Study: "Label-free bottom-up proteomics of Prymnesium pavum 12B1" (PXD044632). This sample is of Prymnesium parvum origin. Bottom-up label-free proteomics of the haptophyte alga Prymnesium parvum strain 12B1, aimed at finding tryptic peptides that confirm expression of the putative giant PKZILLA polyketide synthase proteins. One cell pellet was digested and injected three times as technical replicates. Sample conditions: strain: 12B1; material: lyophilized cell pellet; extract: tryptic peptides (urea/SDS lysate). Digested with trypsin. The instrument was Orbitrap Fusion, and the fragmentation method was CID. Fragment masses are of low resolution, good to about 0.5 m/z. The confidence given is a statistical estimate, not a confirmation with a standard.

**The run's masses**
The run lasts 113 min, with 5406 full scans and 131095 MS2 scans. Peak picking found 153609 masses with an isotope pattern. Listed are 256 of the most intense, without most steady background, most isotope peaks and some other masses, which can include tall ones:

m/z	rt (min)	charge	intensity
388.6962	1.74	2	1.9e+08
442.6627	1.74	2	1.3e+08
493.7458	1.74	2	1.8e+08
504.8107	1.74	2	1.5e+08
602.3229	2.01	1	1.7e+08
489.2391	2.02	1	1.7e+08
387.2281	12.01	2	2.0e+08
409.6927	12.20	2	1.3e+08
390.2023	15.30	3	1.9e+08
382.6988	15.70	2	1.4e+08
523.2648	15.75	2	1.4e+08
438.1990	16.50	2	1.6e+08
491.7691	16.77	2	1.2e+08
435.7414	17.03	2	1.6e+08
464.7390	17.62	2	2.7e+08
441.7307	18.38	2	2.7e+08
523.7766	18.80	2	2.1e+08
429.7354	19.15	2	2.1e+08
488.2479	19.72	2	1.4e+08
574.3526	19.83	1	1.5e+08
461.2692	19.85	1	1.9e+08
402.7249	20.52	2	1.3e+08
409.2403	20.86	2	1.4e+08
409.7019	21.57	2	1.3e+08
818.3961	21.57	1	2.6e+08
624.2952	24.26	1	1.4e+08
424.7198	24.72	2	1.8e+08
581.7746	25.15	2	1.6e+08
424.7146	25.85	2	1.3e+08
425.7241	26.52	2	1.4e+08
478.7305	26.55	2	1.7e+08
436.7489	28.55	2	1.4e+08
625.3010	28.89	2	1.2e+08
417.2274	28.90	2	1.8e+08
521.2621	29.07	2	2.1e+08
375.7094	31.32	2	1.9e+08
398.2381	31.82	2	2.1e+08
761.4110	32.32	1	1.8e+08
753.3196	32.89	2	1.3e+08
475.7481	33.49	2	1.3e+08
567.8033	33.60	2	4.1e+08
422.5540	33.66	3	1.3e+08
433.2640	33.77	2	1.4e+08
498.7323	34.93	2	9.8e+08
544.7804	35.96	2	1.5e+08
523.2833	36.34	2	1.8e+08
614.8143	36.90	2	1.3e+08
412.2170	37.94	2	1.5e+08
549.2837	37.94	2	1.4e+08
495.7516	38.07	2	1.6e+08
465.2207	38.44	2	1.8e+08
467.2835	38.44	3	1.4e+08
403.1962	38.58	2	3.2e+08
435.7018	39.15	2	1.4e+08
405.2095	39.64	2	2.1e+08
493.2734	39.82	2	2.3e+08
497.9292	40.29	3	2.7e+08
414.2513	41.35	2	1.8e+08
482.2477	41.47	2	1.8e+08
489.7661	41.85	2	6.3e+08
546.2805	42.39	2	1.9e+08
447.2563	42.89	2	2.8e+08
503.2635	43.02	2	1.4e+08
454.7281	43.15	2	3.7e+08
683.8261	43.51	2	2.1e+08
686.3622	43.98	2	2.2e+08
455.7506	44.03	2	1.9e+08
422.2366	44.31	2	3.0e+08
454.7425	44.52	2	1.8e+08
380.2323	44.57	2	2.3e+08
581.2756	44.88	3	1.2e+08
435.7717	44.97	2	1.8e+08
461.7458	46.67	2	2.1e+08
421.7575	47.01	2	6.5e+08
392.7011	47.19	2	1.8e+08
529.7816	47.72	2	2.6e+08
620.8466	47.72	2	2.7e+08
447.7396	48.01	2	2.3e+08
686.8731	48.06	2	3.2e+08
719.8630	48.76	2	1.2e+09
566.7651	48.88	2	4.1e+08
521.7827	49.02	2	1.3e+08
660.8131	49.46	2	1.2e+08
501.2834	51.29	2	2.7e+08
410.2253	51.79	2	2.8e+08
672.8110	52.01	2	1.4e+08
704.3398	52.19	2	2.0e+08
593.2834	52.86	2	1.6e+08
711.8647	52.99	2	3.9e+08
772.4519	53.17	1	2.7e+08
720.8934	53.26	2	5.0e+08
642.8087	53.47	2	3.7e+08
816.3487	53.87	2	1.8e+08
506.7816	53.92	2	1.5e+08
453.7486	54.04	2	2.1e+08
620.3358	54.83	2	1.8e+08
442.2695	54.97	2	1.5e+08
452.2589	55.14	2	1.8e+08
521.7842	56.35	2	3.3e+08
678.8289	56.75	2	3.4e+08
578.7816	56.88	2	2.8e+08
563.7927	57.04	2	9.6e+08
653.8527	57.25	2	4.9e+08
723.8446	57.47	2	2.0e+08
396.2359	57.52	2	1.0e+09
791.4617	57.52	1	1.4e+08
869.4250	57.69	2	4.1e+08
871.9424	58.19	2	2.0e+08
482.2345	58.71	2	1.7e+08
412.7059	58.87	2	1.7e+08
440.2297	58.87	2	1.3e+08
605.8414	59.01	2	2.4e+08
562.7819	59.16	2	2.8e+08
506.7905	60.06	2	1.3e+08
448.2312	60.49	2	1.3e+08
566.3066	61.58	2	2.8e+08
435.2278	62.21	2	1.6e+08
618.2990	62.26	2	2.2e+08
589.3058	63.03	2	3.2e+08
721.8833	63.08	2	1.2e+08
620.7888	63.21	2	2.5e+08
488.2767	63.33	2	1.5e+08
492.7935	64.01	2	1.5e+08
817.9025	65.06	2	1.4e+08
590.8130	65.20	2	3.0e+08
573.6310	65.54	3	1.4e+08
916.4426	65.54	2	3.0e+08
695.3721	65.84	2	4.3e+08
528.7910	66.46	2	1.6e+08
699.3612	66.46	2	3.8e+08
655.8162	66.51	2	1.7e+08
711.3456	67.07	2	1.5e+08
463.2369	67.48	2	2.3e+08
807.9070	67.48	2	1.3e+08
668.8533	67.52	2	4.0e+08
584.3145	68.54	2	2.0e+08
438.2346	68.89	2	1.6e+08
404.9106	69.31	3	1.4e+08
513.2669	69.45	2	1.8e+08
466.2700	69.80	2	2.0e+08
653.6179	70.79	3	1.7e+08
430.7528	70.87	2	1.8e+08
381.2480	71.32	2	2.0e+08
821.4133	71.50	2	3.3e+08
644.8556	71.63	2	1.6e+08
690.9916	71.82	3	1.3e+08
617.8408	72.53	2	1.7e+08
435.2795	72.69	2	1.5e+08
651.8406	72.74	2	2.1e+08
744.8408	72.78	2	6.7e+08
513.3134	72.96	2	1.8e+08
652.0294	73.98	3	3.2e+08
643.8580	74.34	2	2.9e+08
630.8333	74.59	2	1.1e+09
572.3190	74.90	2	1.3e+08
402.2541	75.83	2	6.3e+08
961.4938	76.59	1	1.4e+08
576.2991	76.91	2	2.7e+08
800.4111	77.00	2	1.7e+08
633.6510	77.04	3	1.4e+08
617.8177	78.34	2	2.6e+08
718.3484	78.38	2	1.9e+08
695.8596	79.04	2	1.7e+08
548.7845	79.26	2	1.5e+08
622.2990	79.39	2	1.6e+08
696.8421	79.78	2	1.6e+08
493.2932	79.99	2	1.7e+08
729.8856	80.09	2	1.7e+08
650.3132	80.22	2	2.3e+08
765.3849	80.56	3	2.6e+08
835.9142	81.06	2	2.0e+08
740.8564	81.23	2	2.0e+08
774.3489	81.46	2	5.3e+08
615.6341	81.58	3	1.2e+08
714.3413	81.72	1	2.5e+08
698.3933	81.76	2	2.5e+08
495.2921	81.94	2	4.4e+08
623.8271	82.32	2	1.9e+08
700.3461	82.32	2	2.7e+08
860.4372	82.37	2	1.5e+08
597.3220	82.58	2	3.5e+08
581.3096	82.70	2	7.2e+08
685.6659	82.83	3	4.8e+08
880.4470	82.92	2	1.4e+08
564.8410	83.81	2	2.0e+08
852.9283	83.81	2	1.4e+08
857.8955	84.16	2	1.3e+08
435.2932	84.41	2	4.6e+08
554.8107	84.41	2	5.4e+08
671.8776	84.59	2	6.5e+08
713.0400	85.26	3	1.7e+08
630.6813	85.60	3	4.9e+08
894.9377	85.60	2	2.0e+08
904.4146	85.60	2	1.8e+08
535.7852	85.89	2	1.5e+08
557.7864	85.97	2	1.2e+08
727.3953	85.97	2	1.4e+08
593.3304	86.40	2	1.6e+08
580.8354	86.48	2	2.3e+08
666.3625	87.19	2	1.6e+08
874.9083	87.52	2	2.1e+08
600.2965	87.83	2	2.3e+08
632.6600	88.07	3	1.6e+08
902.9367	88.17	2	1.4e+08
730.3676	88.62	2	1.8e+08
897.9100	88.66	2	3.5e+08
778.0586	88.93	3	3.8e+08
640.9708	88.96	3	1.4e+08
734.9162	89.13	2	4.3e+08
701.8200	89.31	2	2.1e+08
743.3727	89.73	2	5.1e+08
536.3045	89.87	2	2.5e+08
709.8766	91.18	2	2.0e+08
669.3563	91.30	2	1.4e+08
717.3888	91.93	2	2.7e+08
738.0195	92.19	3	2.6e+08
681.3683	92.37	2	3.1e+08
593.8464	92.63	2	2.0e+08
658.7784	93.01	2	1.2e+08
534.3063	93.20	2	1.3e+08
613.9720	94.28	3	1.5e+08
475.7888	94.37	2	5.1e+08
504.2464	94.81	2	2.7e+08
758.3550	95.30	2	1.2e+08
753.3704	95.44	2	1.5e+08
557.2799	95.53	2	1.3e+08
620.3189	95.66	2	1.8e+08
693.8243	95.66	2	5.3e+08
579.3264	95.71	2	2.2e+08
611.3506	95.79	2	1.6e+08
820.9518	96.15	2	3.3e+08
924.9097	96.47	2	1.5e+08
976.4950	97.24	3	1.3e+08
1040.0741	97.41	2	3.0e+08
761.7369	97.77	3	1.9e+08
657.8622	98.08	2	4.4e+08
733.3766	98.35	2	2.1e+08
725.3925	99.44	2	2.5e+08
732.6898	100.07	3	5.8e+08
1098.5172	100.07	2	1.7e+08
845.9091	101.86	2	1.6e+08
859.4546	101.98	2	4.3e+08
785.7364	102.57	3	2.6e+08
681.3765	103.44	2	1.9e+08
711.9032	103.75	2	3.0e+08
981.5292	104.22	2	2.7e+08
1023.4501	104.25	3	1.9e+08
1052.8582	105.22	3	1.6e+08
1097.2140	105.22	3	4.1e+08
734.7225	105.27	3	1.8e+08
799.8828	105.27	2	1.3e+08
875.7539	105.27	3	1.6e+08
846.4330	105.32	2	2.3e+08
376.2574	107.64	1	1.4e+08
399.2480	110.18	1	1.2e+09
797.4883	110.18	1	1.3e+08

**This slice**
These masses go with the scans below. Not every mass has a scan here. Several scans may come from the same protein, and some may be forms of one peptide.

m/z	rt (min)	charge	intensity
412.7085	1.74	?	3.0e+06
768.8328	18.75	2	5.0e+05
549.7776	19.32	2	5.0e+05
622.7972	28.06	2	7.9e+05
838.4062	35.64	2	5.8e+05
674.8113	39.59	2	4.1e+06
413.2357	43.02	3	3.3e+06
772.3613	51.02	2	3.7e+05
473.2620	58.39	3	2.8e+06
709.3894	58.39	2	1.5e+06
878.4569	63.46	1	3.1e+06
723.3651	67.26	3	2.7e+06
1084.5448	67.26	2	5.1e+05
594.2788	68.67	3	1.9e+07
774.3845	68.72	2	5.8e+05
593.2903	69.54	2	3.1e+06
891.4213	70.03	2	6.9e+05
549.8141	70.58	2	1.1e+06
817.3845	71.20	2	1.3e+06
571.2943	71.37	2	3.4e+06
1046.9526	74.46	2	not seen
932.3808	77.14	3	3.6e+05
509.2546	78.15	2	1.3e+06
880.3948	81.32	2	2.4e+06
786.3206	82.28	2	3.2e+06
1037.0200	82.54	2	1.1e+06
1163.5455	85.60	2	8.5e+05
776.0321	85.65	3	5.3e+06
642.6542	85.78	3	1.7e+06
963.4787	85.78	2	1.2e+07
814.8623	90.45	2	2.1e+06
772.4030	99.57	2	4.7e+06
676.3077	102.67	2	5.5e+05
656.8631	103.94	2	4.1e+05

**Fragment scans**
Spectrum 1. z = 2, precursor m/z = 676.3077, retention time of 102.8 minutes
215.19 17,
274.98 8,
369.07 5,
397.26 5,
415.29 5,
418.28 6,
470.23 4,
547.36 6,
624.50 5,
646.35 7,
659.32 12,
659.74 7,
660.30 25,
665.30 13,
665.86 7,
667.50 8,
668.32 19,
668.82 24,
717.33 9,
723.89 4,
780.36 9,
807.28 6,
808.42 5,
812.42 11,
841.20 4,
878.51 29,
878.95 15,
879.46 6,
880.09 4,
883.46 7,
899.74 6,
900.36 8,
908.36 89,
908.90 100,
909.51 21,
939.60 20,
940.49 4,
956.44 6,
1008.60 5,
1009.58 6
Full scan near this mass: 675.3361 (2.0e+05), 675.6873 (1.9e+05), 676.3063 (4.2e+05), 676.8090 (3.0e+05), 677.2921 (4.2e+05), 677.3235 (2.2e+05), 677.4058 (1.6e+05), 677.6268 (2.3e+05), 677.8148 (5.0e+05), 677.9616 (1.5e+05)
Explained peaks: no ion series assigned
Ranked matches: no reliable match

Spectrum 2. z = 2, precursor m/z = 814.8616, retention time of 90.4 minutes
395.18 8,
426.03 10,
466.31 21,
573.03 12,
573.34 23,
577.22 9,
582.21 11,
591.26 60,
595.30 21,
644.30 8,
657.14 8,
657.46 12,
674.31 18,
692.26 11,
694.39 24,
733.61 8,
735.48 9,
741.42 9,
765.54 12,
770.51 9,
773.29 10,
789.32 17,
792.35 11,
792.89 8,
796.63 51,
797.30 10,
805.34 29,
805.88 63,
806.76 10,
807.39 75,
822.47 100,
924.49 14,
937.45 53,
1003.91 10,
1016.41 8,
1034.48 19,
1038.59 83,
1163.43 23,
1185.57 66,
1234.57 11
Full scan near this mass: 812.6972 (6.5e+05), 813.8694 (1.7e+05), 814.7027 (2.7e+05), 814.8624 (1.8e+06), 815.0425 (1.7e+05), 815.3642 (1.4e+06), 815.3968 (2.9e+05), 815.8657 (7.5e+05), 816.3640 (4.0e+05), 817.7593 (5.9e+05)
Explained peaks: 395.18 = y(3)+, 466.31 = y(4)+, 573.34 = b(5)-H2O+, 591.26 = b(5)+, 595.30 = y(5)+, 657.46 = y(12)++, 674.31 = b(6)-H2O+, 692.26 = b(6)+, 694.39 = y(6)+, 765.54 = y(7)+, 789.32 = b(7)-H2O+, 805.88 = p-H2O++, 807.39 = b(7)+, 822.47 = y(8)+, 937.45 = y(9)+, 1016.41 = b(10)-H2O+, 1034.48 = b(10)+, 1038.59 = y(10)+, 1163.43 = b(11)+, 1185.57 = y(11)+, 1234.57 = b(12)+
Ranked matches:
1. C(+39.99)GDKFTDGAVEAFTK, probability 70%
2. other, probability 30%

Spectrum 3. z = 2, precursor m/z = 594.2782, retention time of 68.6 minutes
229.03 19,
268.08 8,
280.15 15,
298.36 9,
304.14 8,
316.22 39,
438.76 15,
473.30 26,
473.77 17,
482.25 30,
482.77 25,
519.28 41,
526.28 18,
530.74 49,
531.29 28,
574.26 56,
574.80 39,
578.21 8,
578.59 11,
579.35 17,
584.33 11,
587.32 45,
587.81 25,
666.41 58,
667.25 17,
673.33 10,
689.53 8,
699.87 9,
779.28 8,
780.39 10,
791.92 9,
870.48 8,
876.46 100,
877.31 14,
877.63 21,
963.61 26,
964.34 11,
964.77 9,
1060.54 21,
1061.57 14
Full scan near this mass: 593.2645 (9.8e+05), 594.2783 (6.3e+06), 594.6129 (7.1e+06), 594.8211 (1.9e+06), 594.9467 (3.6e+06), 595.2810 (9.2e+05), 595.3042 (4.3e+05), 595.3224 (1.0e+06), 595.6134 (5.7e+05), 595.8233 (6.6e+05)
Explained peaks: no ion series assigned
Ranked matches: none found

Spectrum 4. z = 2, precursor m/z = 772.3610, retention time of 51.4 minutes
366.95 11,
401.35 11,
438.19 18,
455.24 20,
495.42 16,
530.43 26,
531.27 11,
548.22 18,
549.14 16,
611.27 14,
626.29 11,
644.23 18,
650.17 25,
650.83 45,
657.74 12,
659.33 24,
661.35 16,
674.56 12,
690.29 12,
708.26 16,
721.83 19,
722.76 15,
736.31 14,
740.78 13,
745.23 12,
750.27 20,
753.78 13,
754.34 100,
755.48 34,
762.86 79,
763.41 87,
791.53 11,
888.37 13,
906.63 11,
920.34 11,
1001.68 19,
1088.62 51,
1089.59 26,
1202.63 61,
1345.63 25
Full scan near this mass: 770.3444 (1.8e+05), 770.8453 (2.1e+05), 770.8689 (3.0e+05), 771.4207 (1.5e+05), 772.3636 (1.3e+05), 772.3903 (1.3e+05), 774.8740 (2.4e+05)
Explained peaks: 366.95 = b(4)+, 438.19 = b(5)+, 721.83 = y(14)++, 763.41 = p-H2O++, 791.53 = y(7)+, 888.37 = y(8)-H2O+, 1345.63 = y(13)+
Ranked matches:
1. TPPAASLDADDSVER, probability 90%

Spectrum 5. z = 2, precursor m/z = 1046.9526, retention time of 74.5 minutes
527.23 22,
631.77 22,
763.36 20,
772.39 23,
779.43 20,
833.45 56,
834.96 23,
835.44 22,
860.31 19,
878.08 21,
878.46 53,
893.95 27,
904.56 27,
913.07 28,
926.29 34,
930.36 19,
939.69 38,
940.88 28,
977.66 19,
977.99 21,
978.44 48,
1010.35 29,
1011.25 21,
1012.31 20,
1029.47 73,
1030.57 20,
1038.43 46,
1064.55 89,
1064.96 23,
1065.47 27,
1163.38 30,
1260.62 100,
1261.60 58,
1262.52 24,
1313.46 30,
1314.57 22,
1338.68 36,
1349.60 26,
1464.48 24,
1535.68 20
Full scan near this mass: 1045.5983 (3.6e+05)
Explained peaks: 763.36 = y(7)+, 860.31 = y(8)-H2O+, 878.46 = y(8)+, 930.36 = b(10)+, 977.66 = y(9)+, 1029.47 = b(11)+, 1030.57 = b(11)+ M+1, 1038.43 = p-H2O++, 1064.55 = y(10)+, 1163.38 = y(11)+, 1313.46 = b(14)-NH3+, 1314.57 = b(14)-NH3+ M+1, 1349.60 = y(13)+, 1464.48 = y(14)+, 1535.68 = y(15)+
Ranked matches:
1. AGVDTNADGEVSVDEMEGAAR, probability 90%

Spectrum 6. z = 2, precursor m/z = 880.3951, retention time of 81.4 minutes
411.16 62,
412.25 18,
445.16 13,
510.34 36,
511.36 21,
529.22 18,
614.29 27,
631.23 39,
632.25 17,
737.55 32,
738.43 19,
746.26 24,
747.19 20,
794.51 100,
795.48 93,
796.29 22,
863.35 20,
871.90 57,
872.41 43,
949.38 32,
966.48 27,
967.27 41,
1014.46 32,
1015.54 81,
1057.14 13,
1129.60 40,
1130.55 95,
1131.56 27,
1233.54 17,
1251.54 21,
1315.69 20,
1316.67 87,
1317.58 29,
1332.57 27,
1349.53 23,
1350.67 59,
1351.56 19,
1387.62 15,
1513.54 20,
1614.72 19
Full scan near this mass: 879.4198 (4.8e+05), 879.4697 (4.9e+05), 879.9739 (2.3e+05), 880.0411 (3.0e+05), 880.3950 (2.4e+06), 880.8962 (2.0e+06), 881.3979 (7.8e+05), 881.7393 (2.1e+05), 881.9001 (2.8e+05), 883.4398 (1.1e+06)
Explained peaks: 411.16 = y(3)+, 412.25 = y(3)+ M+1, 445.16 = b(5)+, 510.34 = y(4)+, 614.29 = b(6)-NH3+, 631.23 = b(6)+, 632.25 = b(6)+ M+1, 737.55 = y(7)+, 738.43 = y(7)+ M+1, 746.26 = b(7)+, 794.51 = y(8)+, 949.38 = b(9)-NH3+, 966.48 = b(9)+, 1014.46 = y(10)+, 1129.60 = y(11)+, 1233.54 = b(13)-NH3+, 1315.69 = y(12)+, 1332.57 = b(14)-NH3+, 1349.53 = b(14)+
Ranked matches:
1. GSNDAWDGYGGAVVYTK, probability 90%

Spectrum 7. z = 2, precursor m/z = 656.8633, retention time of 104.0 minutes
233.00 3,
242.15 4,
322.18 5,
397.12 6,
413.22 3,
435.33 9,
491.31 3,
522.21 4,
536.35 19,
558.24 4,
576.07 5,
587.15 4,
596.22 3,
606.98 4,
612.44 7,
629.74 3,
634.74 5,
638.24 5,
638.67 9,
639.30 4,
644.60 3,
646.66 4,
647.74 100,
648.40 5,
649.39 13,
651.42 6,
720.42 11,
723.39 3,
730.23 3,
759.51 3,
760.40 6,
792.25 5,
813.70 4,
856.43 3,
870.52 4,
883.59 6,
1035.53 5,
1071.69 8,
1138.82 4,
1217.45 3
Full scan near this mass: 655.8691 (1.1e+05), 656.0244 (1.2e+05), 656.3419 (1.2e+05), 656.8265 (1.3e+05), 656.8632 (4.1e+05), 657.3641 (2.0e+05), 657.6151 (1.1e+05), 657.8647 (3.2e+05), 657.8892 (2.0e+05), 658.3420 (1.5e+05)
Explained peaks: 242.15 = b(2)+, 322.18 = y(2)+, 413.22 = b(4)-NH3+, 435.33 = y(3)+, 536.35 = y(4)+, 647.74 = p-H2O++, 649.39 = y(5)+, 720.42 = y(6)+, 759.51 = b(7)-H2O+, 760.40 = b(7)-NH3+, 883.59 = y(7)+, 1071.69 = y(9)+
Ranked matches:
1. QLSTYALTLFR, probability 99%

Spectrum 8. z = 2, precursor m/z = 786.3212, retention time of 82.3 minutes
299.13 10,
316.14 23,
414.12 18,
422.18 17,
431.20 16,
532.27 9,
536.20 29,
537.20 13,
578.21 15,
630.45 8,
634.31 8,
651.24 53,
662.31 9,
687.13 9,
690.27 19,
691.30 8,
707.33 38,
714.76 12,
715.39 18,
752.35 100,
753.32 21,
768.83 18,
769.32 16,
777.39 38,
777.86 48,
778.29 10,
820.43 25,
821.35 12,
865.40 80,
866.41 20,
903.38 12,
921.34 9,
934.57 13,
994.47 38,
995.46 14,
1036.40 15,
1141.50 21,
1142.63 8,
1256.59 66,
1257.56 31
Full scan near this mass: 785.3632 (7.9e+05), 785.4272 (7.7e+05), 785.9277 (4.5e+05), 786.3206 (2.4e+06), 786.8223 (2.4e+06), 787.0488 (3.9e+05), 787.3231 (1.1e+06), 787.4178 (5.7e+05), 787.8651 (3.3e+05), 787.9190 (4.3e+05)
Explained peaks: 299.13 = b(2)-NH3+, 316.14 = b(2)+, 414.12 = b(3)-NH3+, 422.18 = y(3)+, 431.20 = b(3)+, 536.20 = y(4)+, 537.20 = y(4)+ M+1, 578.21 = b(4)+, 634.31 = y(5)-NH3+, 651.24 = y(5)+, 690.27 = b(5)-NH3+, 691.30 = b(5)-NH3+ M+1, 707.33 = b(5)+, 752.35 = y(6)+, 753.32 = y(6)+ M+1, 777.39 = p-H2O++, 820.43 = b(6)+, 821.35 = b(6)+ M+1, 865.40 = y(7)+, 866.41 = y(7)+ M+1, 903.38 = b(7)-H2O+, 921.34 = b(7)+, 994.47 = y(8)+, 995.46 = y(8)+ M+1, 1036.40 = b(8)+, 1141.50 = y(9)+, 1142.63 = y(9)+ M+1, 1256.59 = y(10)+, 1257.56 = y(10)+ M+1
Ranked matches:
1. WEDFELTDNSC(+57.02)R, probability 99%

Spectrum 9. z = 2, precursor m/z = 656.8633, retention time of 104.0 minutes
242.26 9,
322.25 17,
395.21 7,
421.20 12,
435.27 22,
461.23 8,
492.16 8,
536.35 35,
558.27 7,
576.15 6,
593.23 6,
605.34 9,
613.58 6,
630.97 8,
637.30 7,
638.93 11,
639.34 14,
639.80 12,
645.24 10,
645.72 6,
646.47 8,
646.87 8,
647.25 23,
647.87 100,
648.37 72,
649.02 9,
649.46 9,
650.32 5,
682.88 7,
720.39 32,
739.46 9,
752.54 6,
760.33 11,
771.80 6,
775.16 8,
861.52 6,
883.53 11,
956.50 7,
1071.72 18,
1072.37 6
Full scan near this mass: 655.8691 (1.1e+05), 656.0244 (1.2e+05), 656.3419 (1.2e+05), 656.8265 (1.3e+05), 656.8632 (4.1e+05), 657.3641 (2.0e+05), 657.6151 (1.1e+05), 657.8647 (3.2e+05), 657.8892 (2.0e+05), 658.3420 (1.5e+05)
Same precursor as scan 7 and at about the same time. The peaks in common include scan 7's b(2)+, y(2)+, y(3)+, y(4)+, y(5)+, y(6)+, y(7)+ and y(9)+.
Explained peaks: 242.26 = b(2)+, 322.25 = y(2)+, 435.27 = y(3)+, 536.35 = y(4)+, 576.15 = b(5)-NH3+, 593.23 = b(5)+, 647.25 = b(6)-NH3+, 647.87 = p-H2O++, 649.46 = y(5)+, 720.39 = y(6)+, 760.33 = b(7)-NH3+, 861.52 = b(8)-NH3+, 883.53 = y(7)+, 1071.72 = y(9)+
Ranked matches:
1. QLSTYALTLFR, probability 99%

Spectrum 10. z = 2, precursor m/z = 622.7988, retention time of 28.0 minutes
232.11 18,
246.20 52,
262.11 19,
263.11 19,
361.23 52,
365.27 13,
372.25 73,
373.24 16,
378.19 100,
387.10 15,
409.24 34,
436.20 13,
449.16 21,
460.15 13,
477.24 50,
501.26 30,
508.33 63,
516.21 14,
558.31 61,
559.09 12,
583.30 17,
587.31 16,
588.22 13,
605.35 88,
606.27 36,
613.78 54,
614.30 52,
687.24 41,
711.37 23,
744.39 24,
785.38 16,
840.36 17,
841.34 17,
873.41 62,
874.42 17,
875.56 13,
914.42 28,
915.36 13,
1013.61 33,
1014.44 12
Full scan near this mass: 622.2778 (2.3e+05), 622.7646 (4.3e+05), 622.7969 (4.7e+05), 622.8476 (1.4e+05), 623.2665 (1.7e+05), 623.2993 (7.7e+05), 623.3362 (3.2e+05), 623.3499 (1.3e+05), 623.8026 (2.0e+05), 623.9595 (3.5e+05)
Explained peaks: 232.11 = b(2)+, 372.25 = y(3)+, 373.24 = y(3)+ M+1, 460.15 = b(4)+, 501.26 = y(4)+, 558.31 = y(5)+, 587.31 = y(10)++, 613.78 = p-H2O++, 687.24 = b(6)+, 744.39 = b(7)+, 785.38 = y(7)+, 873.41 = b(8)+, 874.42 = b(8)+ M+1, 914.42 = y(8)+, 915.36 = y(8)+ M+1, 1013.61 = y(9)+, 1014.44 = y(9)+ M+1
Ranked matches:
1. AC(+57.02)VEQVGEPQK, probability 99%

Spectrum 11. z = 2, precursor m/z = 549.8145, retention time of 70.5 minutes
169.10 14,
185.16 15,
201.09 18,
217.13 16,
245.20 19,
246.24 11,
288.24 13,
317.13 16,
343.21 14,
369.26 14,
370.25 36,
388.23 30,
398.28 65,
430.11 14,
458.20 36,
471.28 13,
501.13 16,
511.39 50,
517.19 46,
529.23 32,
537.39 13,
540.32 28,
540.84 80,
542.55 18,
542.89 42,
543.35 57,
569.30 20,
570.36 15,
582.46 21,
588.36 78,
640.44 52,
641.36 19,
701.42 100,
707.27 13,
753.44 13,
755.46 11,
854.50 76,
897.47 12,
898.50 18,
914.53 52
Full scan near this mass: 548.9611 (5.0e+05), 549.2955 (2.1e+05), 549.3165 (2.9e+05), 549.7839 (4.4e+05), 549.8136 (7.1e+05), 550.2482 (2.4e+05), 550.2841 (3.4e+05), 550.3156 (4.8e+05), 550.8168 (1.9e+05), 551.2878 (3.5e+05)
Explained peaks: 185.16 = b(2)+, 317.13 = y(3)+, 370.25 = y(4)-H2O+ or a(5)+, 388.23 = y(4)+, 398.28 = b(5)+, 458.20 = y(10)++, 511.39 = b(6)+, 517.19 = y(5)+, 540.84 = p-H2O++, 582.46 = b(7)+, 588.36 = y(6)+, 701.42 = y(7)+, 897.47 = y(10)-NH3+, 914.53 = y(10)+
Ranked matches:
1. ALGGVLAEAAAR, probability 99%

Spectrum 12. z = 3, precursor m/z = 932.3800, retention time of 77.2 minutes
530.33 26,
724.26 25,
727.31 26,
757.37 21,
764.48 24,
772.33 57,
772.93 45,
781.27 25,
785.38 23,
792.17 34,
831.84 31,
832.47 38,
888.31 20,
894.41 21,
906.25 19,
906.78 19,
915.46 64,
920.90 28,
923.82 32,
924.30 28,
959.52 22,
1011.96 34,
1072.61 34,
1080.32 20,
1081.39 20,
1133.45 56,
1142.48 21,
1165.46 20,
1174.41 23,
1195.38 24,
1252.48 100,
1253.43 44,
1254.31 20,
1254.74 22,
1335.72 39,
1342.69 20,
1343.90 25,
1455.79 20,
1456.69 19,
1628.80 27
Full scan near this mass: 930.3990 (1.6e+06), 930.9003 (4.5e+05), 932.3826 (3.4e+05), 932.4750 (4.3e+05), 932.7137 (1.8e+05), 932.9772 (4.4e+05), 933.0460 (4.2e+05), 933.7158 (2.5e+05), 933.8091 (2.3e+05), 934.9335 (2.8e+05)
Explained peaks: 530.33 = y(4)-H2O+, 757.37 = a(7)+, 772.33 = b(14)++, 785.38 = b(7)+, 831.84 = y(15)++, 894.41 = y(7)+, 1080.32 = y(9)+, 1133.45 = b(10)+, 1165.46 = b(22)-NH3++ or b(22)-H2O++, 1174.41 = b(22)++, 1195.38 = y(10)+, 1252.48 = y(11)+, 1253.43 = y(11)+ M+1
Ranked matches:
1. GQRPC(+57.02)ADGC(+57.02)MPSLLGDGEC(+57.02)DAVC(+57.02)NR, probability 90%

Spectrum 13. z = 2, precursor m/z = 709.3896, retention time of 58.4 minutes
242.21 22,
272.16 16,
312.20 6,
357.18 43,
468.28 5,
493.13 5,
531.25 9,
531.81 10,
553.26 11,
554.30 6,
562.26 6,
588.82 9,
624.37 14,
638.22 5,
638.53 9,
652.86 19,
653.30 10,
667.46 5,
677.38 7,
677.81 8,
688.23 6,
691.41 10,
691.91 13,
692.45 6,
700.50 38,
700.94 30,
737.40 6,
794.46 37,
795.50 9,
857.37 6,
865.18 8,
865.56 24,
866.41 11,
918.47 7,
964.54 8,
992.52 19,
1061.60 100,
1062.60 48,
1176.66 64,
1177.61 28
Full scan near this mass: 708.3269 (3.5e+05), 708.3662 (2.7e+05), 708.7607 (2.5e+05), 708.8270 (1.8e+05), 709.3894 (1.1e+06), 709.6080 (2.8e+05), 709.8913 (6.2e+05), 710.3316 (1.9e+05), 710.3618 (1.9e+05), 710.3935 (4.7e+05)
Explained peaks: 242.21 = b(2)+, 357.18 = b(3)+, 531.25 = y(10)++, 553.26 = b(5)+, 588.82 = y(11)++, 624.37 = b(6)+, 652.86 = y(12)++, 700.50 = p-H2O++, 737.40 = y(6)+, 794.46 = y(7)+, 795.50 = y(7)+ M+1, 865.56 = y(8)+, 866.41 = y(8)+ M+1, 964.54 = y(9)+, 1061.60 = y(10)+, 1062.60 = y(10)+ M+1, 1176.66 = y(11)+, 1177.61 = y(11)+ M+1
Ranked matches:
1. IKDPVAGTNFVTR, probability 99%

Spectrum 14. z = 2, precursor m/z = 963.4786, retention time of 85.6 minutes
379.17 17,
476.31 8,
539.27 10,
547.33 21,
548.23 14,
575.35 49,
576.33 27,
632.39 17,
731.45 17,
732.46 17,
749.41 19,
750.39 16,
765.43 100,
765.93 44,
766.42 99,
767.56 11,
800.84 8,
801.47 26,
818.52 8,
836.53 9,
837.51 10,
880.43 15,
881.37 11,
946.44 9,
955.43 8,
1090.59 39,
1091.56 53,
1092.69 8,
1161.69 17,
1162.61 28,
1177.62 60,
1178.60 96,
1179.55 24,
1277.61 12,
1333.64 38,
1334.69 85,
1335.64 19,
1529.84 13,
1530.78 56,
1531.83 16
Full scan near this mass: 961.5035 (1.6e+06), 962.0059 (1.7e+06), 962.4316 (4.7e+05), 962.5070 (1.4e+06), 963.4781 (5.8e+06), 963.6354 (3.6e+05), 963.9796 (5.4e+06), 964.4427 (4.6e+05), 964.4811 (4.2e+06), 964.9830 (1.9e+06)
Explained peaks: 379.17 = b(4)-H2O+, 476.31 = b(5)-H2O+, 539.27 = y(5)+, 575.35 = b(6)-H2O+, 632.39 = b(7)-H2O+, 731.45 = b(8)-H2O+, 749.41 = b(8)+, 765.43 = y(7)+, 800.84 = y(16)++, 818.52 = b(9)-H2O+, 836.53 = b(9)+, 880.43 = y(8)+, 881.37 = y(8)+ M+1, 1090.59 = y(10)+, 1161.69 = b(12)+, 1177.62 = y(11)+, 1333.64 = y(13)+, 1529.84 = y(15)+
Ranked matches:
1. EPVAPVGVSPLDPEGYSGR, probability 90%

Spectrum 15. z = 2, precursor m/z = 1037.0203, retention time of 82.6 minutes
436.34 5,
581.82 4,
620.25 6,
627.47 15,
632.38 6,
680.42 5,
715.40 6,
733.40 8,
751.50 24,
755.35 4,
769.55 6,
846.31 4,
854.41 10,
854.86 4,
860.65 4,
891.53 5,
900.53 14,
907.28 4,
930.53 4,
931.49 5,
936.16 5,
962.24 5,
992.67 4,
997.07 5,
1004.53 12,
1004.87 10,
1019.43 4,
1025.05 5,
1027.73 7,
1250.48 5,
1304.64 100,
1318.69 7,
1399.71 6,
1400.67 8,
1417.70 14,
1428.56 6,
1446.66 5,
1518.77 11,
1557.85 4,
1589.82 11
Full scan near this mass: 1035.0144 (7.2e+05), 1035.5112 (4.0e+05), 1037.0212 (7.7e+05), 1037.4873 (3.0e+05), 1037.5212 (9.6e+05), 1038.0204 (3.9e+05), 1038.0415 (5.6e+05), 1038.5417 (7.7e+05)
Explained peaks: 627.47 = y(5)+, 751.50 = b(8)-H2O+, 755.35 = y(6)+, 769.55 = b(8)+, 891.53 = y(15)-H2O++, 900.53 = y(15)++, 936.16 = y(16)++, 1304.64 = y(10)+, 1318.69 = b(12)+, 1399.71 = y(11)-H2O+, 1400.67 = y(11)-NH3+, 1417.70 = y(11)+, 1446.66 = b(13)+, 1518.77 = y(12)+, 1589.82 = y(13)+
Ranked matches:
1. TTAPIATLPYC(+57.02)EQPNQLR, probability 90%

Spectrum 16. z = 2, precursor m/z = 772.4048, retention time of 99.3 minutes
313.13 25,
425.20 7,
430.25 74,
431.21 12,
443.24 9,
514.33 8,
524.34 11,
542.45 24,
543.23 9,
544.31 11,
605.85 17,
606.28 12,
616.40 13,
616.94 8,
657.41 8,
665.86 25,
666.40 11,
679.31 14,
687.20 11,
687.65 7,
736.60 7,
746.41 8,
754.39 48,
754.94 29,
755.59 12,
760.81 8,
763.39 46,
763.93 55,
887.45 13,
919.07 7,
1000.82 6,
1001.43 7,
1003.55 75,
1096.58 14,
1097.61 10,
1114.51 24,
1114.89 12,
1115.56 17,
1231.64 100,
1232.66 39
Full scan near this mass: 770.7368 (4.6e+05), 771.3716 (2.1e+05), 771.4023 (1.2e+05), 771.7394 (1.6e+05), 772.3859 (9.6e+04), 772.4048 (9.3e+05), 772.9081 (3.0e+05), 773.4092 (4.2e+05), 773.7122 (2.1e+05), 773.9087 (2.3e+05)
Explained peaks: 430.25 = y(4)+, 431.21 = b(4)+, 544.31 = b(5)+, 605.85 = y(11)++, 657.41 = b(6)+, 679.31 = y(12)++, 754.39 = b(7)-H2O+, 763.39 = p-H2O++, 887.45 = y(8)+, 1001.43 = b(9)+, 1096.58 = b(10)-H2O+ or y(10)-NH3+, 1114.51 = b(10)+
Ranked matches:
1. ADFPILDQTLPSAR, probability 99%

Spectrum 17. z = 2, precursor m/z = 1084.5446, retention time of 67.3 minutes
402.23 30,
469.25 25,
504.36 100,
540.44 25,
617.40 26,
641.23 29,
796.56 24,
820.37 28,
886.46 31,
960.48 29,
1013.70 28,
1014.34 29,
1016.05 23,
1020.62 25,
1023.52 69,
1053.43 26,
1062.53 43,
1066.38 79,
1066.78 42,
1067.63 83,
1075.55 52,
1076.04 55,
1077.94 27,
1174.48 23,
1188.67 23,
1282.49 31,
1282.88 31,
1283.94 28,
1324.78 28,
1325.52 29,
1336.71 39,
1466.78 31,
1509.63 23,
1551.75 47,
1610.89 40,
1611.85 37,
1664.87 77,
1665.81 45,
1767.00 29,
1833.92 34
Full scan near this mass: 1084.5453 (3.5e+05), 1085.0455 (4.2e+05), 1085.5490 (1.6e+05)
Explained peaks: 469.25 = b(6)-H2O+, 504.36 = y(5)+, 540.44 = b(7)-H2O+, 617.40 = y(6)+, 641.23 = b(8)-H2O+, 886.46 = b(10)+, 1023.52 = b(11)+, 1076.04 = p-H2O++, 1282.49 = y(12)+, 1324.78 = b(14)+, 1509.63 = y(14)+, 1551.75 = b(16)+, 1610.89 = y(15)+, 1611.85 = y(15)+ M+1, 1664.87 = b(17)+, 1665.81 = b(17)+ M+1, 1833.92 = b(19)-NH3+
Ranked matches:
1. SGIAGTATNLHEGDQVLSVNGK, probability 90%

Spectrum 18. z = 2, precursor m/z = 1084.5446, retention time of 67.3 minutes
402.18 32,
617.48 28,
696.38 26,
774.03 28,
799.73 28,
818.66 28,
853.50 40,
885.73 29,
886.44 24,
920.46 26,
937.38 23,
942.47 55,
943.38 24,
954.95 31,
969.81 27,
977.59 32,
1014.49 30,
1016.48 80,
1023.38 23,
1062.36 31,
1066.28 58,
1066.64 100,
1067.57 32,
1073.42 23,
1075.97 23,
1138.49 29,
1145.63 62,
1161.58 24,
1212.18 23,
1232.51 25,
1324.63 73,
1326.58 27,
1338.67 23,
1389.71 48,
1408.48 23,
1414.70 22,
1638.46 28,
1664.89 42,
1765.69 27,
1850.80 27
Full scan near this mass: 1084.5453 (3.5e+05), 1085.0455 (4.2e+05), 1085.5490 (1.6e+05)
The same precursor as scan 17 and at about the same time. Shared peaks include scan 17's b(10)+, b(14)+, b(17)+ and y(6)+.
Explained peaks: 617.48 = y(6)+, 886.44 = b(10)+, 920.46 = y(18)++, 1016.48 = y(10)+, 1145.63 = y(11)+, 1324.63 = b(14)+, 1664.89 = b(17)+
Ranked matches:
1. SGIAGTATNLHEGDQVLSVNGK, probability 90%

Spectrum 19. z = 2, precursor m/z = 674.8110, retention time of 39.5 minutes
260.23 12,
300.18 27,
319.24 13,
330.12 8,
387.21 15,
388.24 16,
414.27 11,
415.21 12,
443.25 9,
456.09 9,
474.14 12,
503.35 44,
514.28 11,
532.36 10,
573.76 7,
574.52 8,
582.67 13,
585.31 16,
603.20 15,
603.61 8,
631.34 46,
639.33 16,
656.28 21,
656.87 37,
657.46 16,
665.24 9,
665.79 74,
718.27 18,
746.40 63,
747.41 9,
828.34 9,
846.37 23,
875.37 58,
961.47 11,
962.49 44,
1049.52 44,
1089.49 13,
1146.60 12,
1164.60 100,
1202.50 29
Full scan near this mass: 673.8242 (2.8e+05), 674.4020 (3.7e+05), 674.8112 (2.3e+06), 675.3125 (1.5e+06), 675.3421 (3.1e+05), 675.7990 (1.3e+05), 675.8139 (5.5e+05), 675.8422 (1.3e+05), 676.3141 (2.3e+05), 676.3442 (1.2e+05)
Explained peaks: 260.23 = y(2)+, 300.18 = b(3)+, 387.21 = b(4)+, 388.24 = y(3)+, 456.09 = b(5)-H2O+, 474.14 = b(5)+, 503.35 = y(4)+, 573.76 = y(11)-H2O++, 582.67 = y(11)++, 585.31 = b(6)-H2O+, 603.20 = b(6)+, 631.34 = y(6)+, 639.33 = y(12)++, 665.79 = p-H2O++, 718.27 = b(7)+, 746.40 = y(7)+, 747.41 = y(7)+ M+1, 828.34 = b(9)-H2O+, 846.37 = b(9)+, 875.37 = y(8)+, 961.47 = b(10)+, 962.49 = y(9)+, 1049.52 = y(10)+, 1089.49 = b(11)+, 1146.60 = y(11)-H2O+, 1164.60 = y(11)+, 1202.50 = b(12)+
Ranked matches:
1. AIDSSEDGADQLK, probability 99%

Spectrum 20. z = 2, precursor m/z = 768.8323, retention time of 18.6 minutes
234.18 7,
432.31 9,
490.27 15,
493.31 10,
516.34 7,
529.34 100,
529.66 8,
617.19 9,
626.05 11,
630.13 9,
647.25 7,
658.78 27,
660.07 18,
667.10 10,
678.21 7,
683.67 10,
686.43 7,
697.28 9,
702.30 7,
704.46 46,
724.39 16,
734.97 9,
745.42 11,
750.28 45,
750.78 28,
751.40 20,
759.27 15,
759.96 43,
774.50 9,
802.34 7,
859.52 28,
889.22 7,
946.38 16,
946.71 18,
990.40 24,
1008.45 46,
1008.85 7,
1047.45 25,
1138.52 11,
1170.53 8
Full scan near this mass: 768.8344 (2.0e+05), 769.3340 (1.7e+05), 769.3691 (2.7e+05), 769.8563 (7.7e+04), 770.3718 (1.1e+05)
Explained peaks: 432.31 = y(4)+, 490.27 = b(5)+, 529.34 = y(5)+, 678.21 = b(7)+, 702.30 = y(15)-H2O++, 745.42 = y(7)+, 759.96 = p-H2O++, 802.34 = y(8)+, 859.52 = y(9)+, 946.38 = y(10)+, 990.40 = b(11)-H2O+, 1008.45 = b(11)+, 1047.45 = y(11)+
Ranked matches:
1. DSTGETSGGDTPPSTK, probability 99%

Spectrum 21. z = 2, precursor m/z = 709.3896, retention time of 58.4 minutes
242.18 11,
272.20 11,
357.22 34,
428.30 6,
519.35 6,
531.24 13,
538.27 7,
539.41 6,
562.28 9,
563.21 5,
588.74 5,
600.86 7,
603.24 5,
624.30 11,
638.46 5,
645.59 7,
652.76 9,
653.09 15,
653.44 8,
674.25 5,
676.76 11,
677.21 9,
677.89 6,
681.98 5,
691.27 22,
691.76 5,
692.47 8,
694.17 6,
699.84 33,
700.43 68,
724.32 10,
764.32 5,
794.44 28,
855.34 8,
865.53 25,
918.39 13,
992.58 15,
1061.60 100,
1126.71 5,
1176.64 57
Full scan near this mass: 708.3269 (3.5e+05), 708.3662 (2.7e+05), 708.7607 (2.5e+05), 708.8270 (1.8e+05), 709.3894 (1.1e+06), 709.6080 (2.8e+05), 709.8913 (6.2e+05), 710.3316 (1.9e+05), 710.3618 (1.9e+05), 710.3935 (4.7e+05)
Same precursor as scan 13 and at about the same time. Shared peaks include that scan's b(6)+, y(7)+, y(8)+, y(10)+, y(10)++, y(11)+, y(11)++ and y(12)++.
Explained peaks: 242.18 = b(2)+, 357.22 = b(3)+, 531.24 = y(10)++, 588.74 = y(11)++, 624.30 = b(6)+, 653.09 = y(12)++, 653.44 = a(7)+, 700.43 = p-H2O++, 764.32 = b(8)-H2O+, 794.44 = y(7)+, 865.53 = y(8)+, 1061.60 = y(10)+, 1176.64 = y(11)+
Ranked matches:
1. IKDPVAGTNFVTR, probability 90%

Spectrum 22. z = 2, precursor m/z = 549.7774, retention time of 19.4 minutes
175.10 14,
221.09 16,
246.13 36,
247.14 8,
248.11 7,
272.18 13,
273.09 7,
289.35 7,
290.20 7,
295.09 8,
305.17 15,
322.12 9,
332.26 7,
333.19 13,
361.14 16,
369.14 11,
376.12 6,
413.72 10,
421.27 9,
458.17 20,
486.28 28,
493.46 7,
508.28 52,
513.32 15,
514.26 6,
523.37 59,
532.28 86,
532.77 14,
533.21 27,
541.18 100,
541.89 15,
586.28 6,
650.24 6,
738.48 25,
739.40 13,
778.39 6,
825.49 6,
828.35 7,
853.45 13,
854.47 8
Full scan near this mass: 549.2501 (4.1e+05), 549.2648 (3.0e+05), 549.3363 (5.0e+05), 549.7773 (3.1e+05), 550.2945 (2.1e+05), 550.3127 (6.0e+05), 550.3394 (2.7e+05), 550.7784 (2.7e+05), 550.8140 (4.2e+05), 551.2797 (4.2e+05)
Explained peaks: 175.10 = y(1)+, 246.13 = y(2)+ or a(3)+, 333.19 = a(4)+, 361.14 = b(4)+, 413.72 = y(8)++, 458.17 = b(5)+, 513.32 = y(5)+, 514.26 = y(5)+ M+1, 541.18 = p-H2O++, 586.28 = b(6)+, 738.48 = y(7)+, 739.40 = y(7)+ M+1, 825.49 = y(8)+, 853.45 = b(9)+, 854.47 = b(9)+ M+1
Ranked matches:
1. GSESPQPAVAR, probability 99%

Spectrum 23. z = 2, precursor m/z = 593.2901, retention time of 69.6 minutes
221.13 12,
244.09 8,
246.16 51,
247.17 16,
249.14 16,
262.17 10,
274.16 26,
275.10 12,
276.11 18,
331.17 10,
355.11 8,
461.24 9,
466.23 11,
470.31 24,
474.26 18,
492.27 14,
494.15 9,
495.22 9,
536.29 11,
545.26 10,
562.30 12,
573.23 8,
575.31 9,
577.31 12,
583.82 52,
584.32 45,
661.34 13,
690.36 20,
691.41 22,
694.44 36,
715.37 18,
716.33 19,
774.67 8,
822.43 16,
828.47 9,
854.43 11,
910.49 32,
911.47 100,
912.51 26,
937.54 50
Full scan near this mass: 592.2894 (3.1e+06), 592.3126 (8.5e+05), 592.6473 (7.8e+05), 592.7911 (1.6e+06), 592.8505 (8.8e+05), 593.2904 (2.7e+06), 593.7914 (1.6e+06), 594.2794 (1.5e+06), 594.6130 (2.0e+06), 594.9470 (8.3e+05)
Explained peaks: 221.13 = a(2)+, 249.14 = b(2)+, 466.23 = y(4)+, 474.26 = b(5)-H2O+, 492.27 = b(5)+, 573.23 = b(6)-H2O+, 577.31 = y(5)-H2O+, 583.82 = p-H2O++, 694.44 = y(6)+, 822.43 = y(8)+, 937.54 = y(9)+
Ranked matches:
1. FTDGAVEAFTK, probability 90%

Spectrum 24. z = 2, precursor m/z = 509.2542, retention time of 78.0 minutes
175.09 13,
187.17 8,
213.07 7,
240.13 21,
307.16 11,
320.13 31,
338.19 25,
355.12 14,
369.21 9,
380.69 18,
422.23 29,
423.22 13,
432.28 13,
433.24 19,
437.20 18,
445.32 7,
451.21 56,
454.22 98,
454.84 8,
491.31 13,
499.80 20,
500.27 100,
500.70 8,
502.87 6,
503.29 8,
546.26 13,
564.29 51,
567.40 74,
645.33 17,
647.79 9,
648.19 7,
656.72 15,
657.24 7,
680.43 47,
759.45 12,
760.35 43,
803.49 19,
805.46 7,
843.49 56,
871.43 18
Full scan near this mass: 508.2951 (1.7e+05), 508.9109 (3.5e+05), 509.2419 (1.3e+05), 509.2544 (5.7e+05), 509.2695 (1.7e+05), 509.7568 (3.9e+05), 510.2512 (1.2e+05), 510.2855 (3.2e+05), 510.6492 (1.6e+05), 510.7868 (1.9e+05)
Explained peaks: 175.09 = b(2)+, 307.16 = y(2)+, 320.13 = b(3)-H2O+, 338.19 = b(3)+, 422.23 = y(6)++, 433.24 = b(4)-H2O+, 437.20 = y(3)-NH3+, 451.21 = b(4)+, 454.22 = y(3)+, 500.27 = p-H2O++, 546.26 = b(5)-H2O+, 564.29 = b(5)+, 567.40 = y(4)+, 680.43 = y(5)+, 843.49 = y(6)+, 871.43 = b(7)+
Ranked matches:
1. SSYLIFC(+57.02)K, probability 99%

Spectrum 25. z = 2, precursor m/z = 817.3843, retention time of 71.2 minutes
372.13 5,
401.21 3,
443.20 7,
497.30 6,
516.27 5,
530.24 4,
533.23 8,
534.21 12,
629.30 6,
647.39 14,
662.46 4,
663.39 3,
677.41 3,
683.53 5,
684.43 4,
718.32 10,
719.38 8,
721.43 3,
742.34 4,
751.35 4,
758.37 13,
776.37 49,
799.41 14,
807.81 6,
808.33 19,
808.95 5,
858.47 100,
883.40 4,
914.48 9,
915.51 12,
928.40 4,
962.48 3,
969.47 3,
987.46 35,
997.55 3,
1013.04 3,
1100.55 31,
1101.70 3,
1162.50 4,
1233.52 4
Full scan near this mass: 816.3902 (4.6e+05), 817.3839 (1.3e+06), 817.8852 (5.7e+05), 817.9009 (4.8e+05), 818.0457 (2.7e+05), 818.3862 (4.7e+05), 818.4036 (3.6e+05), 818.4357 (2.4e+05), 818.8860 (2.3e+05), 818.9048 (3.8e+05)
Explained peaks: 401.21 = y(3)-H2O+, 533.23 = y(4)+, 534.21 = b(5)+, 629.30 = b(6)-H2O+, 647.39 = b(6)+, 758.37 = b(7)-H2O+, 776.37 = b(7)+, 808.33 = p-H2O++, 858.47 = y(7)+, 969.47 = y(8)-H2O+, 987.46 = y(8)+, 1100.55 = y(9)+
Ranked matches:
1. FVDTALEPEVNDER, probability 90%

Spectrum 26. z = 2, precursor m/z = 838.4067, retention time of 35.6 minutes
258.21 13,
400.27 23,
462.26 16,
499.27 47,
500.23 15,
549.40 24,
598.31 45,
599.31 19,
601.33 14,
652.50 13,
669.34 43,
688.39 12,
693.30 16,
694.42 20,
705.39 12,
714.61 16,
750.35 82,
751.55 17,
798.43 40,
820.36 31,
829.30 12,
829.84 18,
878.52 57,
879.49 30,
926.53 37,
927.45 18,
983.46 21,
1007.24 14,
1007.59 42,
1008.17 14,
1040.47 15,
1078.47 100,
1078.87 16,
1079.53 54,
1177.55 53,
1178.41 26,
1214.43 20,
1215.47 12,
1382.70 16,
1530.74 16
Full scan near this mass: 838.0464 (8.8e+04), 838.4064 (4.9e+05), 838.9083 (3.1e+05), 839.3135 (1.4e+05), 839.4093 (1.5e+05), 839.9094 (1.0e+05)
Explained peaks: 258.21 = y(2)-H2O+, 400.27 = b(4)+, 462.26 = y(4)+, 499.27 = b(5)+, 500.23 = b(5)+ M+1, 549.40 = y(5)+, 598.31 = b(6)+, 599.31 = b(6)+ M+1, 669.34 = b(7)+, 693.30 = y(7)+, 750.35 = y(8)+, 798.43 = b(8)+, 829.30 = p-H2O++, 878.52 = y(9)+, 879.49 = y(9)+ M+1, 926.53 = b(9)+, 927.45 = b(9)+ M+1, 983.46 = b(10)+, 1007.59 = y(10)+, 1040.47 = b(11)+, 1078.47 = y(11)+, 1177.55 = y(12)+, 1178.41 = y(12)+ M+1, 1214.43 = b(13)+, 1215.47 = b(13)+ M+1, 1382.70 = b(15)-H2O+
Ranked matches:
1. AAEQVVAEQGGSSSVEK, probability 99%

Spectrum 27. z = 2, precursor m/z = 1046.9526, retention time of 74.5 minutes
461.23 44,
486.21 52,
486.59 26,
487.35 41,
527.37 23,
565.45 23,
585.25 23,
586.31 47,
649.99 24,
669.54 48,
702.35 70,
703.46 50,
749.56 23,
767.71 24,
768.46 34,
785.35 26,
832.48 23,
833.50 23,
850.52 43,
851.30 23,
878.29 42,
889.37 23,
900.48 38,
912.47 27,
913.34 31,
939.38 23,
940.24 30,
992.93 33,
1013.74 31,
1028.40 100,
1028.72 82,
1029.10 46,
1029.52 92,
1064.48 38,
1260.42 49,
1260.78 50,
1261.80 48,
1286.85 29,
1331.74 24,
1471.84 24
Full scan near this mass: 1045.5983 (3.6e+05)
Explained peaks: 768.46 = y(15)++, 878.29 = y(8)+, 912.47 = b(10)-H2O+, 1064.48 = y(10)+
Ranked matches:
1. AGVDTNADGEVSVDEMEGAAR, probability 60%
2. other, probability 40%

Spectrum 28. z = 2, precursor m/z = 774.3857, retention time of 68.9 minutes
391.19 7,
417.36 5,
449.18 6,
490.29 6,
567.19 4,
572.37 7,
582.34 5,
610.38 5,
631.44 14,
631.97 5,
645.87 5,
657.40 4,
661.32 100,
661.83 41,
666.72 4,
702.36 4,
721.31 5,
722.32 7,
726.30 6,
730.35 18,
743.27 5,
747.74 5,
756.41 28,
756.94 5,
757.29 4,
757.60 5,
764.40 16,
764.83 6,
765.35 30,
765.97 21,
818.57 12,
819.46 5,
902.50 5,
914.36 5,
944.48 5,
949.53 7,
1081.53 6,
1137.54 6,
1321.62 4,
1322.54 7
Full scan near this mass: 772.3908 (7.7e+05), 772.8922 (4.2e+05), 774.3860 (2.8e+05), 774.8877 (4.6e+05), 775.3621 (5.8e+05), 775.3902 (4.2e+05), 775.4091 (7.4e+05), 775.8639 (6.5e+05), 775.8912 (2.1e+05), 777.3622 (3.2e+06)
Explained peaks: 391.19 = y(3)+, 490.29 = y(4)+, 572.37 = y(5)-NH3+, 661.32 = y(13)++, 702.36 = a(7)+, 730.35 = b(7)+, 743.27 = y(7)-H2O+, 765.35 = p-H2O++, 818.57 = y(8)+, 819.46 = y(8)+ M+1, 902.50 = b(9)+, 949.53 = y(9)+, 1137.54 = y(11)+, 1321.62 = y(13)+
Ranked matches:
1. LLPSSTMGDGVVSER, probability 99%

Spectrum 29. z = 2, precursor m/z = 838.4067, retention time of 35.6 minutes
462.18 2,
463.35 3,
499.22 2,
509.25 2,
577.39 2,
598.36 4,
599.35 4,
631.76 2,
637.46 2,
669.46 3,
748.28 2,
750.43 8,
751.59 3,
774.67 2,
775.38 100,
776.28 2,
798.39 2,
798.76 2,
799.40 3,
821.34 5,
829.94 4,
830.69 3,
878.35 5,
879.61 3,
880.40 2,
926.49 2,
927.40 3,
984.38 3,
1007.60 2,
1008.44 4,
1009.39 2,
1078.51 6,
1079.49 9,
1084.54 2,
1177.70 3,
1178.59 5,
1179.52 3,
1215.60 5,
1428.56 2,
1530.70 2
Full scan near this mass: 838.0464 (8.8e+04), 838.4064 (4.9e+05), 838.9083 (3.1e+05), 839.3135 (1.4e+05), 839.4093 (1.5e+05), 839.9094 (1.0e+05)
Same precursor as scan 26 and at about the same time. Shared peaks include that scan's b(8)+, b(9)+, y(4)+, y(8)+, y(9)+, y(10)+, y(11)+ and y(12)+.
Explained peaks: 462.18 = y(4)+, 499.22 = b(5)+, 598.36 = b(6)+, 669.46 = b(7)+, 750.43 = y(8)+, 751.59 = y(8)+ M+1, 798.39 = b(8)+, 878.35 = y(9)+, 926.49 = b(9)+, 1007.60 = y(10)+, 1078.51 = y(11)+, 1177.70 = y(12)+
Ranked matches:
1. AAEQVVAEQGGSSSVEK, probability 90%

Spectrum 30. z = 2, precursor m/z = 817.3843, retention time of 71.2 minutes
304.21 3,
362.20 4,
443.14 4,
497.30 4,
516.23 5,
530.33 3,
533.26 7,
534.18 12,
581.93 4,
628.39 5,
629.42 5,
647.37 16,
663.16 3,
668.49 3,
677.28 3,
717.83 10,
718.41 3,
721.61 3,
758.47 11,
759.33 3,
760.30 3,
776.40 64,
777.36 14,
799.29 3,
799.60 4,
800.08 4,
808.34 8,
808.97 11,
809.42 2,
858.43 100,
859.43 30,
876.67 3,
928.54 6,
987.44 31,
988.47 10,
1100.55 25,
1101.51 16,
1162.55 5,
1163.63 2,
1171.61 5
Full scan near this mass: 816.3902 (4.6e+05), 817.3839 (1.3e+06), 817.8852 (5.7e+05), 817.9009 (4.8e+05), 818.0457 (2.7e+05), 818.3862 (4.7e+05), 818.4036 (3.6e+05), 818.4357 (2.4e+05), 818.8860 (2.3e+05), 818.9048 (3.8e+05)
Same precursor as scan 25 and at about the same time. Shared peaks include that scan's b(5)+, b(6)+, b(7)+, y(4)+, y(7)+, y(8)+ and y(9)+.
Explained peaks: 304.21 = y(2)+, 362.20 = b(3)+, 533.26 = y(4)+, 534.18 = b(5)+, 629.42 = b(6)-H2O+, 647.37 = b(6)+, 758.47 = b(7)-H2O+, 759.33 = b(7)-H2O+ M+1, 776.40 = b(7)+, 777.36 = b(7)+ M+1, 858.43 = y(7)+, 859.43 = y(7)+ M+1, 987.44 = y(8)+, 988.47 = y(8)+ M+1, 1100.55 = y(9)+, 1171.61 = y(10)+
Ranked matches:
1. FVDTALEPEVNDER, probability 99%

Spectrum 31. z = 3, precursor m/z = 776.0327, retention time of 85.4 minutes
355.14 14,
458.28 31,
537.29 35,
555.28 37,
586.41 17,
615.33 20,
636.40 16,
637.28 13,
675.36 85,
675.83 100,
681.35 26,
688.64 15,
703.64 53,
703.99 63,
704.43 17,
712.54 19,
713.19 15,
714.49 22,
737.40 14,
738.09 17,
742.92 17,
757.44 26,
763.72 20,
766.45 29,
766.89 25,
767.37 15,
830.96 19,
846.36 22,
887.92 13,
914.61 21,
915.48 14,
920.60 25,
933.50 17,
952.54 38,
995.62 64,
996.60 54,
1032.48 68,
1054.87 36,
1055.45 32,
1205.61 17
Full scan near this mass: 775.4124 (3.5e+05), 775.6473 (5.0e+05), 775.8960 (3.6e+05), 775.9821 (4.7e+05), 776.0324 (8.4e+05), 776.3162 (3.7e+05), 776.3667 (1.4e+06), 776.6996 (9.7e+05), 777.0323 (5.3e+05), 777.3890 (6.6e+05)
Explained peaks: 355.14 = y(3)-H2O+, 615.33 = y(5)+, 681.35 = y(11)++, 714.49 = y(6)+, 738.09 = y(12)++, 830.96 = y(14)++, 887.92 = y(15)++, 952.54 = y(16)++, 1032.48 = y(17)++, 1205.61 = y(10)+
Ranked matches:
1. VYC(+57.02)ENGELRPFSC(+57.02)VIETPR, probability 99%

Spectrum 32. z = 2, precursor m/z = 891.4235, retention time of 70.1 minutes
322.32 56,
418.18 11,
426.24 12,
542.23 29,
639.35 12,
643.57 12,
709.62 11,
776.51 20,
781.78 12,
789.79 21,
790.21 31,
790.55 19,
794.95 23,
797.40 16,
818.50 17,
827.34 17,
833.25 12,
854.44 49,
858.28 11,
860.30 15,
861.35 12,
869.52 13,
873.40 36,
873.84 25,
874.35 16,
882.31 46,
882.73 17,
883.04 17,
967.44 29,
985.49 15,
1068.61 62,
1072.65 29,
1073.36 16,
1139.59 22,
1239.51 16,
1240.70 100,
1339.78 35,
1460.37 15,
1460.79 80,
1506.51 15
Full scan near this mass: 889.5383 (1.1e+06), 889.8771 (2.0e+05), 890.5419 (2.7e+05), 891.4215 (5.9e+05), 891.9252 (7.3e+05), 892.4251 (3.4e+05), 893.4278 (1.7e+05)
Explained peaks: 426.24 = b(4)-NH3+, 542.23 = b(5)+, 639.35 = y(5)+, 643.57 = b(6)+, 797.40 = b(8)-H2O+, 827.34 = y(15)++, 854.44 = y(7)+, 882.31 = p-H2O++, 967.44 = y(8)+, 1068.61 = y(9)+, 1139.59 = y(10)+, 1240.70 = y(11)+, 1339.78 = y(12)+, 1506.51 = b(14)+
Ranked matches:
1. ENQAVTATINTYAEEK, probability 99%

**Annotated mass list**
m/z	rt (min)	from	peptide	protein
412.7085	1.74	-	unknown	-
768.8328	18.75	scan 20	DSTGETSGGDTPPSTK	HMG box domain-containing protein (A0AB34IY76)
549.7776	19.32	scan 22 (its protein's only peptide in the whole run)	GSESPQPAVAR	Uncharacterized protein (A0AB34J7N5) (rests on one peptide)
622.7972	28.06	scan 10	AC(+57.02)VEQVGEPQK	Protein farnesyltransferase/geranylgeranyltransferase type-1 subunit alpha (A0AB34JPG4)
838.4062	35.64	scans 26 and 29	AAEQVVAEQGGSSSVEK	Uncharacterized protein (A0AB34ITZ1)
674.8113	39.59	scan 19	AIDSSEDGADQLK	HMG box domain-containing protein (A0AB34IY76)
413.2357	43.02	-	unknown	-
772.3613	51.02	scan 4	TPPAASLDADDSVER	Uncharacterized protein (A0AB34ITZ1)
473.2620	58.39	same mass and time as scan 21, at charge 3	IKDPVAGTNFVTR	VDE lipocalin domain-containing protein (A0AB34J932)
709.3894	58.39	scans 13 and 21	IKDPVAGTNFVTR	VDE lipocalin domain-containing protein (A0AB34J932)
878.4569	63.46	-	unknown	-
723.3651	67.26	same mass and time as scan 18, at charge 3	SGIAGTATNLHEGDQVLSVNGK	PDZ domain-containing protein (A0AB34J9H9)
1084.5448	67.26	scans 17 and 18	SGIAGTATNLHEGDQVLSVNGK	PDZ domain-containing protein (A0AB34J9H9)
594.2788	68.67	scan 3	unknown	-
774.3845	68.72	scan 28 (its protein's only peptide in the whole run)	LLPSSTMGDGVVSER	Sucrose phosphatase-like domain-containing protein (A0AB34K2H9) (rests on one peptide)
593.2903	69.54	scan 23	FTDGAVEAFTK	VDE lipocalin domain-containing protein (A0AB34J932)
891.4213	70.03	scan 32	ENQAVTATINTYAEEK	PDZ domain-containing protein (A0AB34J9H9)
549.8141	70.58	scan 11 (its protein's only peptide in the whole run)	ALGGVLAEAAAR	Fe2OG dioxygenase domain-containing protein (A0AB34JX83) (rests on one peptide)
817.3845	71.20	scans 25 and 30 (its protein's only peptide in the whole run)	FVDTALEPEVNDER	Uncharacterized protein (A0AB34IWI0) (rests on one peptide)
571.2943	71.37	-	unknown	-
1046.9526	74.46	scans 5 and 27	AGVDTNADGEVSVDEMEGAAR	EF-hand domain-containing protein (A0AB34IK96)
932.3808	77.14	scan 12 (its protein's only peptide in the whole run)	GQRPC(+57.02)ADGC(+57.02)MPSLLGDGEC(+57.02)DAVC(+57.02)NR	Kringle-containing protein marking the eye and the nose (A0AB34IZN4) (rests on one peptide)
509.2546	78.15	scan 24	SSYLIFC(+57.02)K	HMG box domain-containing protein (A0AB34IY76)
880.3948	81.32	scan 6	GSNDAWDGYGGAVVYTK	VDE lipocalin domain-containing protein (A0AB34J932)
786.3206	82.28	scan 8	WEDFELTDNSC(+57.02)R	VDE lipocalin domain-containing protein (A0AB34J932)
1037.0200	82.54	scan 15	TTAPIATLPYC(+57.02)EQPNQLR	Uncharacterized protein (A0AB34IJ48)
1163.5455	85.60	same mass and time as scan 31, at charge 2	VYC(+57.02)ENGELRPFSC(+57.02)VIETPR	Uncharacterized protein (A0AB34JLF0)
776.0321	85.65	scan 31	VYC(+57.02)ENGELRPFSC(+57.02)VIETPR	Uncharacterized protein (A0AB34JLF0)
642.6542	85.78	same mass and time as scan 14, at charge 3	EPVAPVGVSPLDPEGYSGR	Uncharacterized protein (A0AB34JLF0)
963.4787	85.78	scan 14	EPVAPVGVSPLDPEGYSGR	Uncharacterized protein (A0AB34JLF0)
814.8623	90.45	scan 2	C(+39.99)GDKFTDGAVEAFTK (uncertain)	VDE lipocalin domain-containing protein (A0AB34J932), if the peptide is right
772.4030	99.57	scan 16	ADFPILDQTLPSAR	cysteine desulfurase (A0AB34IPJ2)
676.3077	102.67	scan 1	unknown	-
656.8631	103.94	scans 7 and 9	QLSTYALTLFR	Uncharacterized protein (A0AB34KAD5)

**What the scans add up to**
- Scans 4, 26 and 29: 2 peptides of Uncharacterized protein (AB1Y20_008639, A0AB34ITZ1). These scans cover residues 63-77 and 217-233 of its 556 residues.
- Scans 6, 8, 13, 21 and 23: 4 peptides of VDE lipocalin domain-containing protein (AB1Y20_002435, A0AB34J932). These scans cover residues 97-107, 182-194, 241-257 and 280-291 of its 367 residues. Scan 2 may belong here too.
- Scans 14 and 31: 2 peptides of Uncharacterized protein (AB1Y20_017486, A0AB34JLF0). These scans cover residues 23-41 and 104-122 of its 272 residues.
- Scans 17, 18 and 32: 2 peptides of PDZ domain-containing protein (AB1Y20_004068, A0AB34J9H9). These scans cover residues 314-329 and 433-454 of its 505 residues.
- Scans 19, 20 and 24: 3 peptides of HMG box domain-containing protein (AB1Y20_004673, A0AB34IY76). These scans cover residues 175-187, 263-270 and 342-357 of its 498 residues.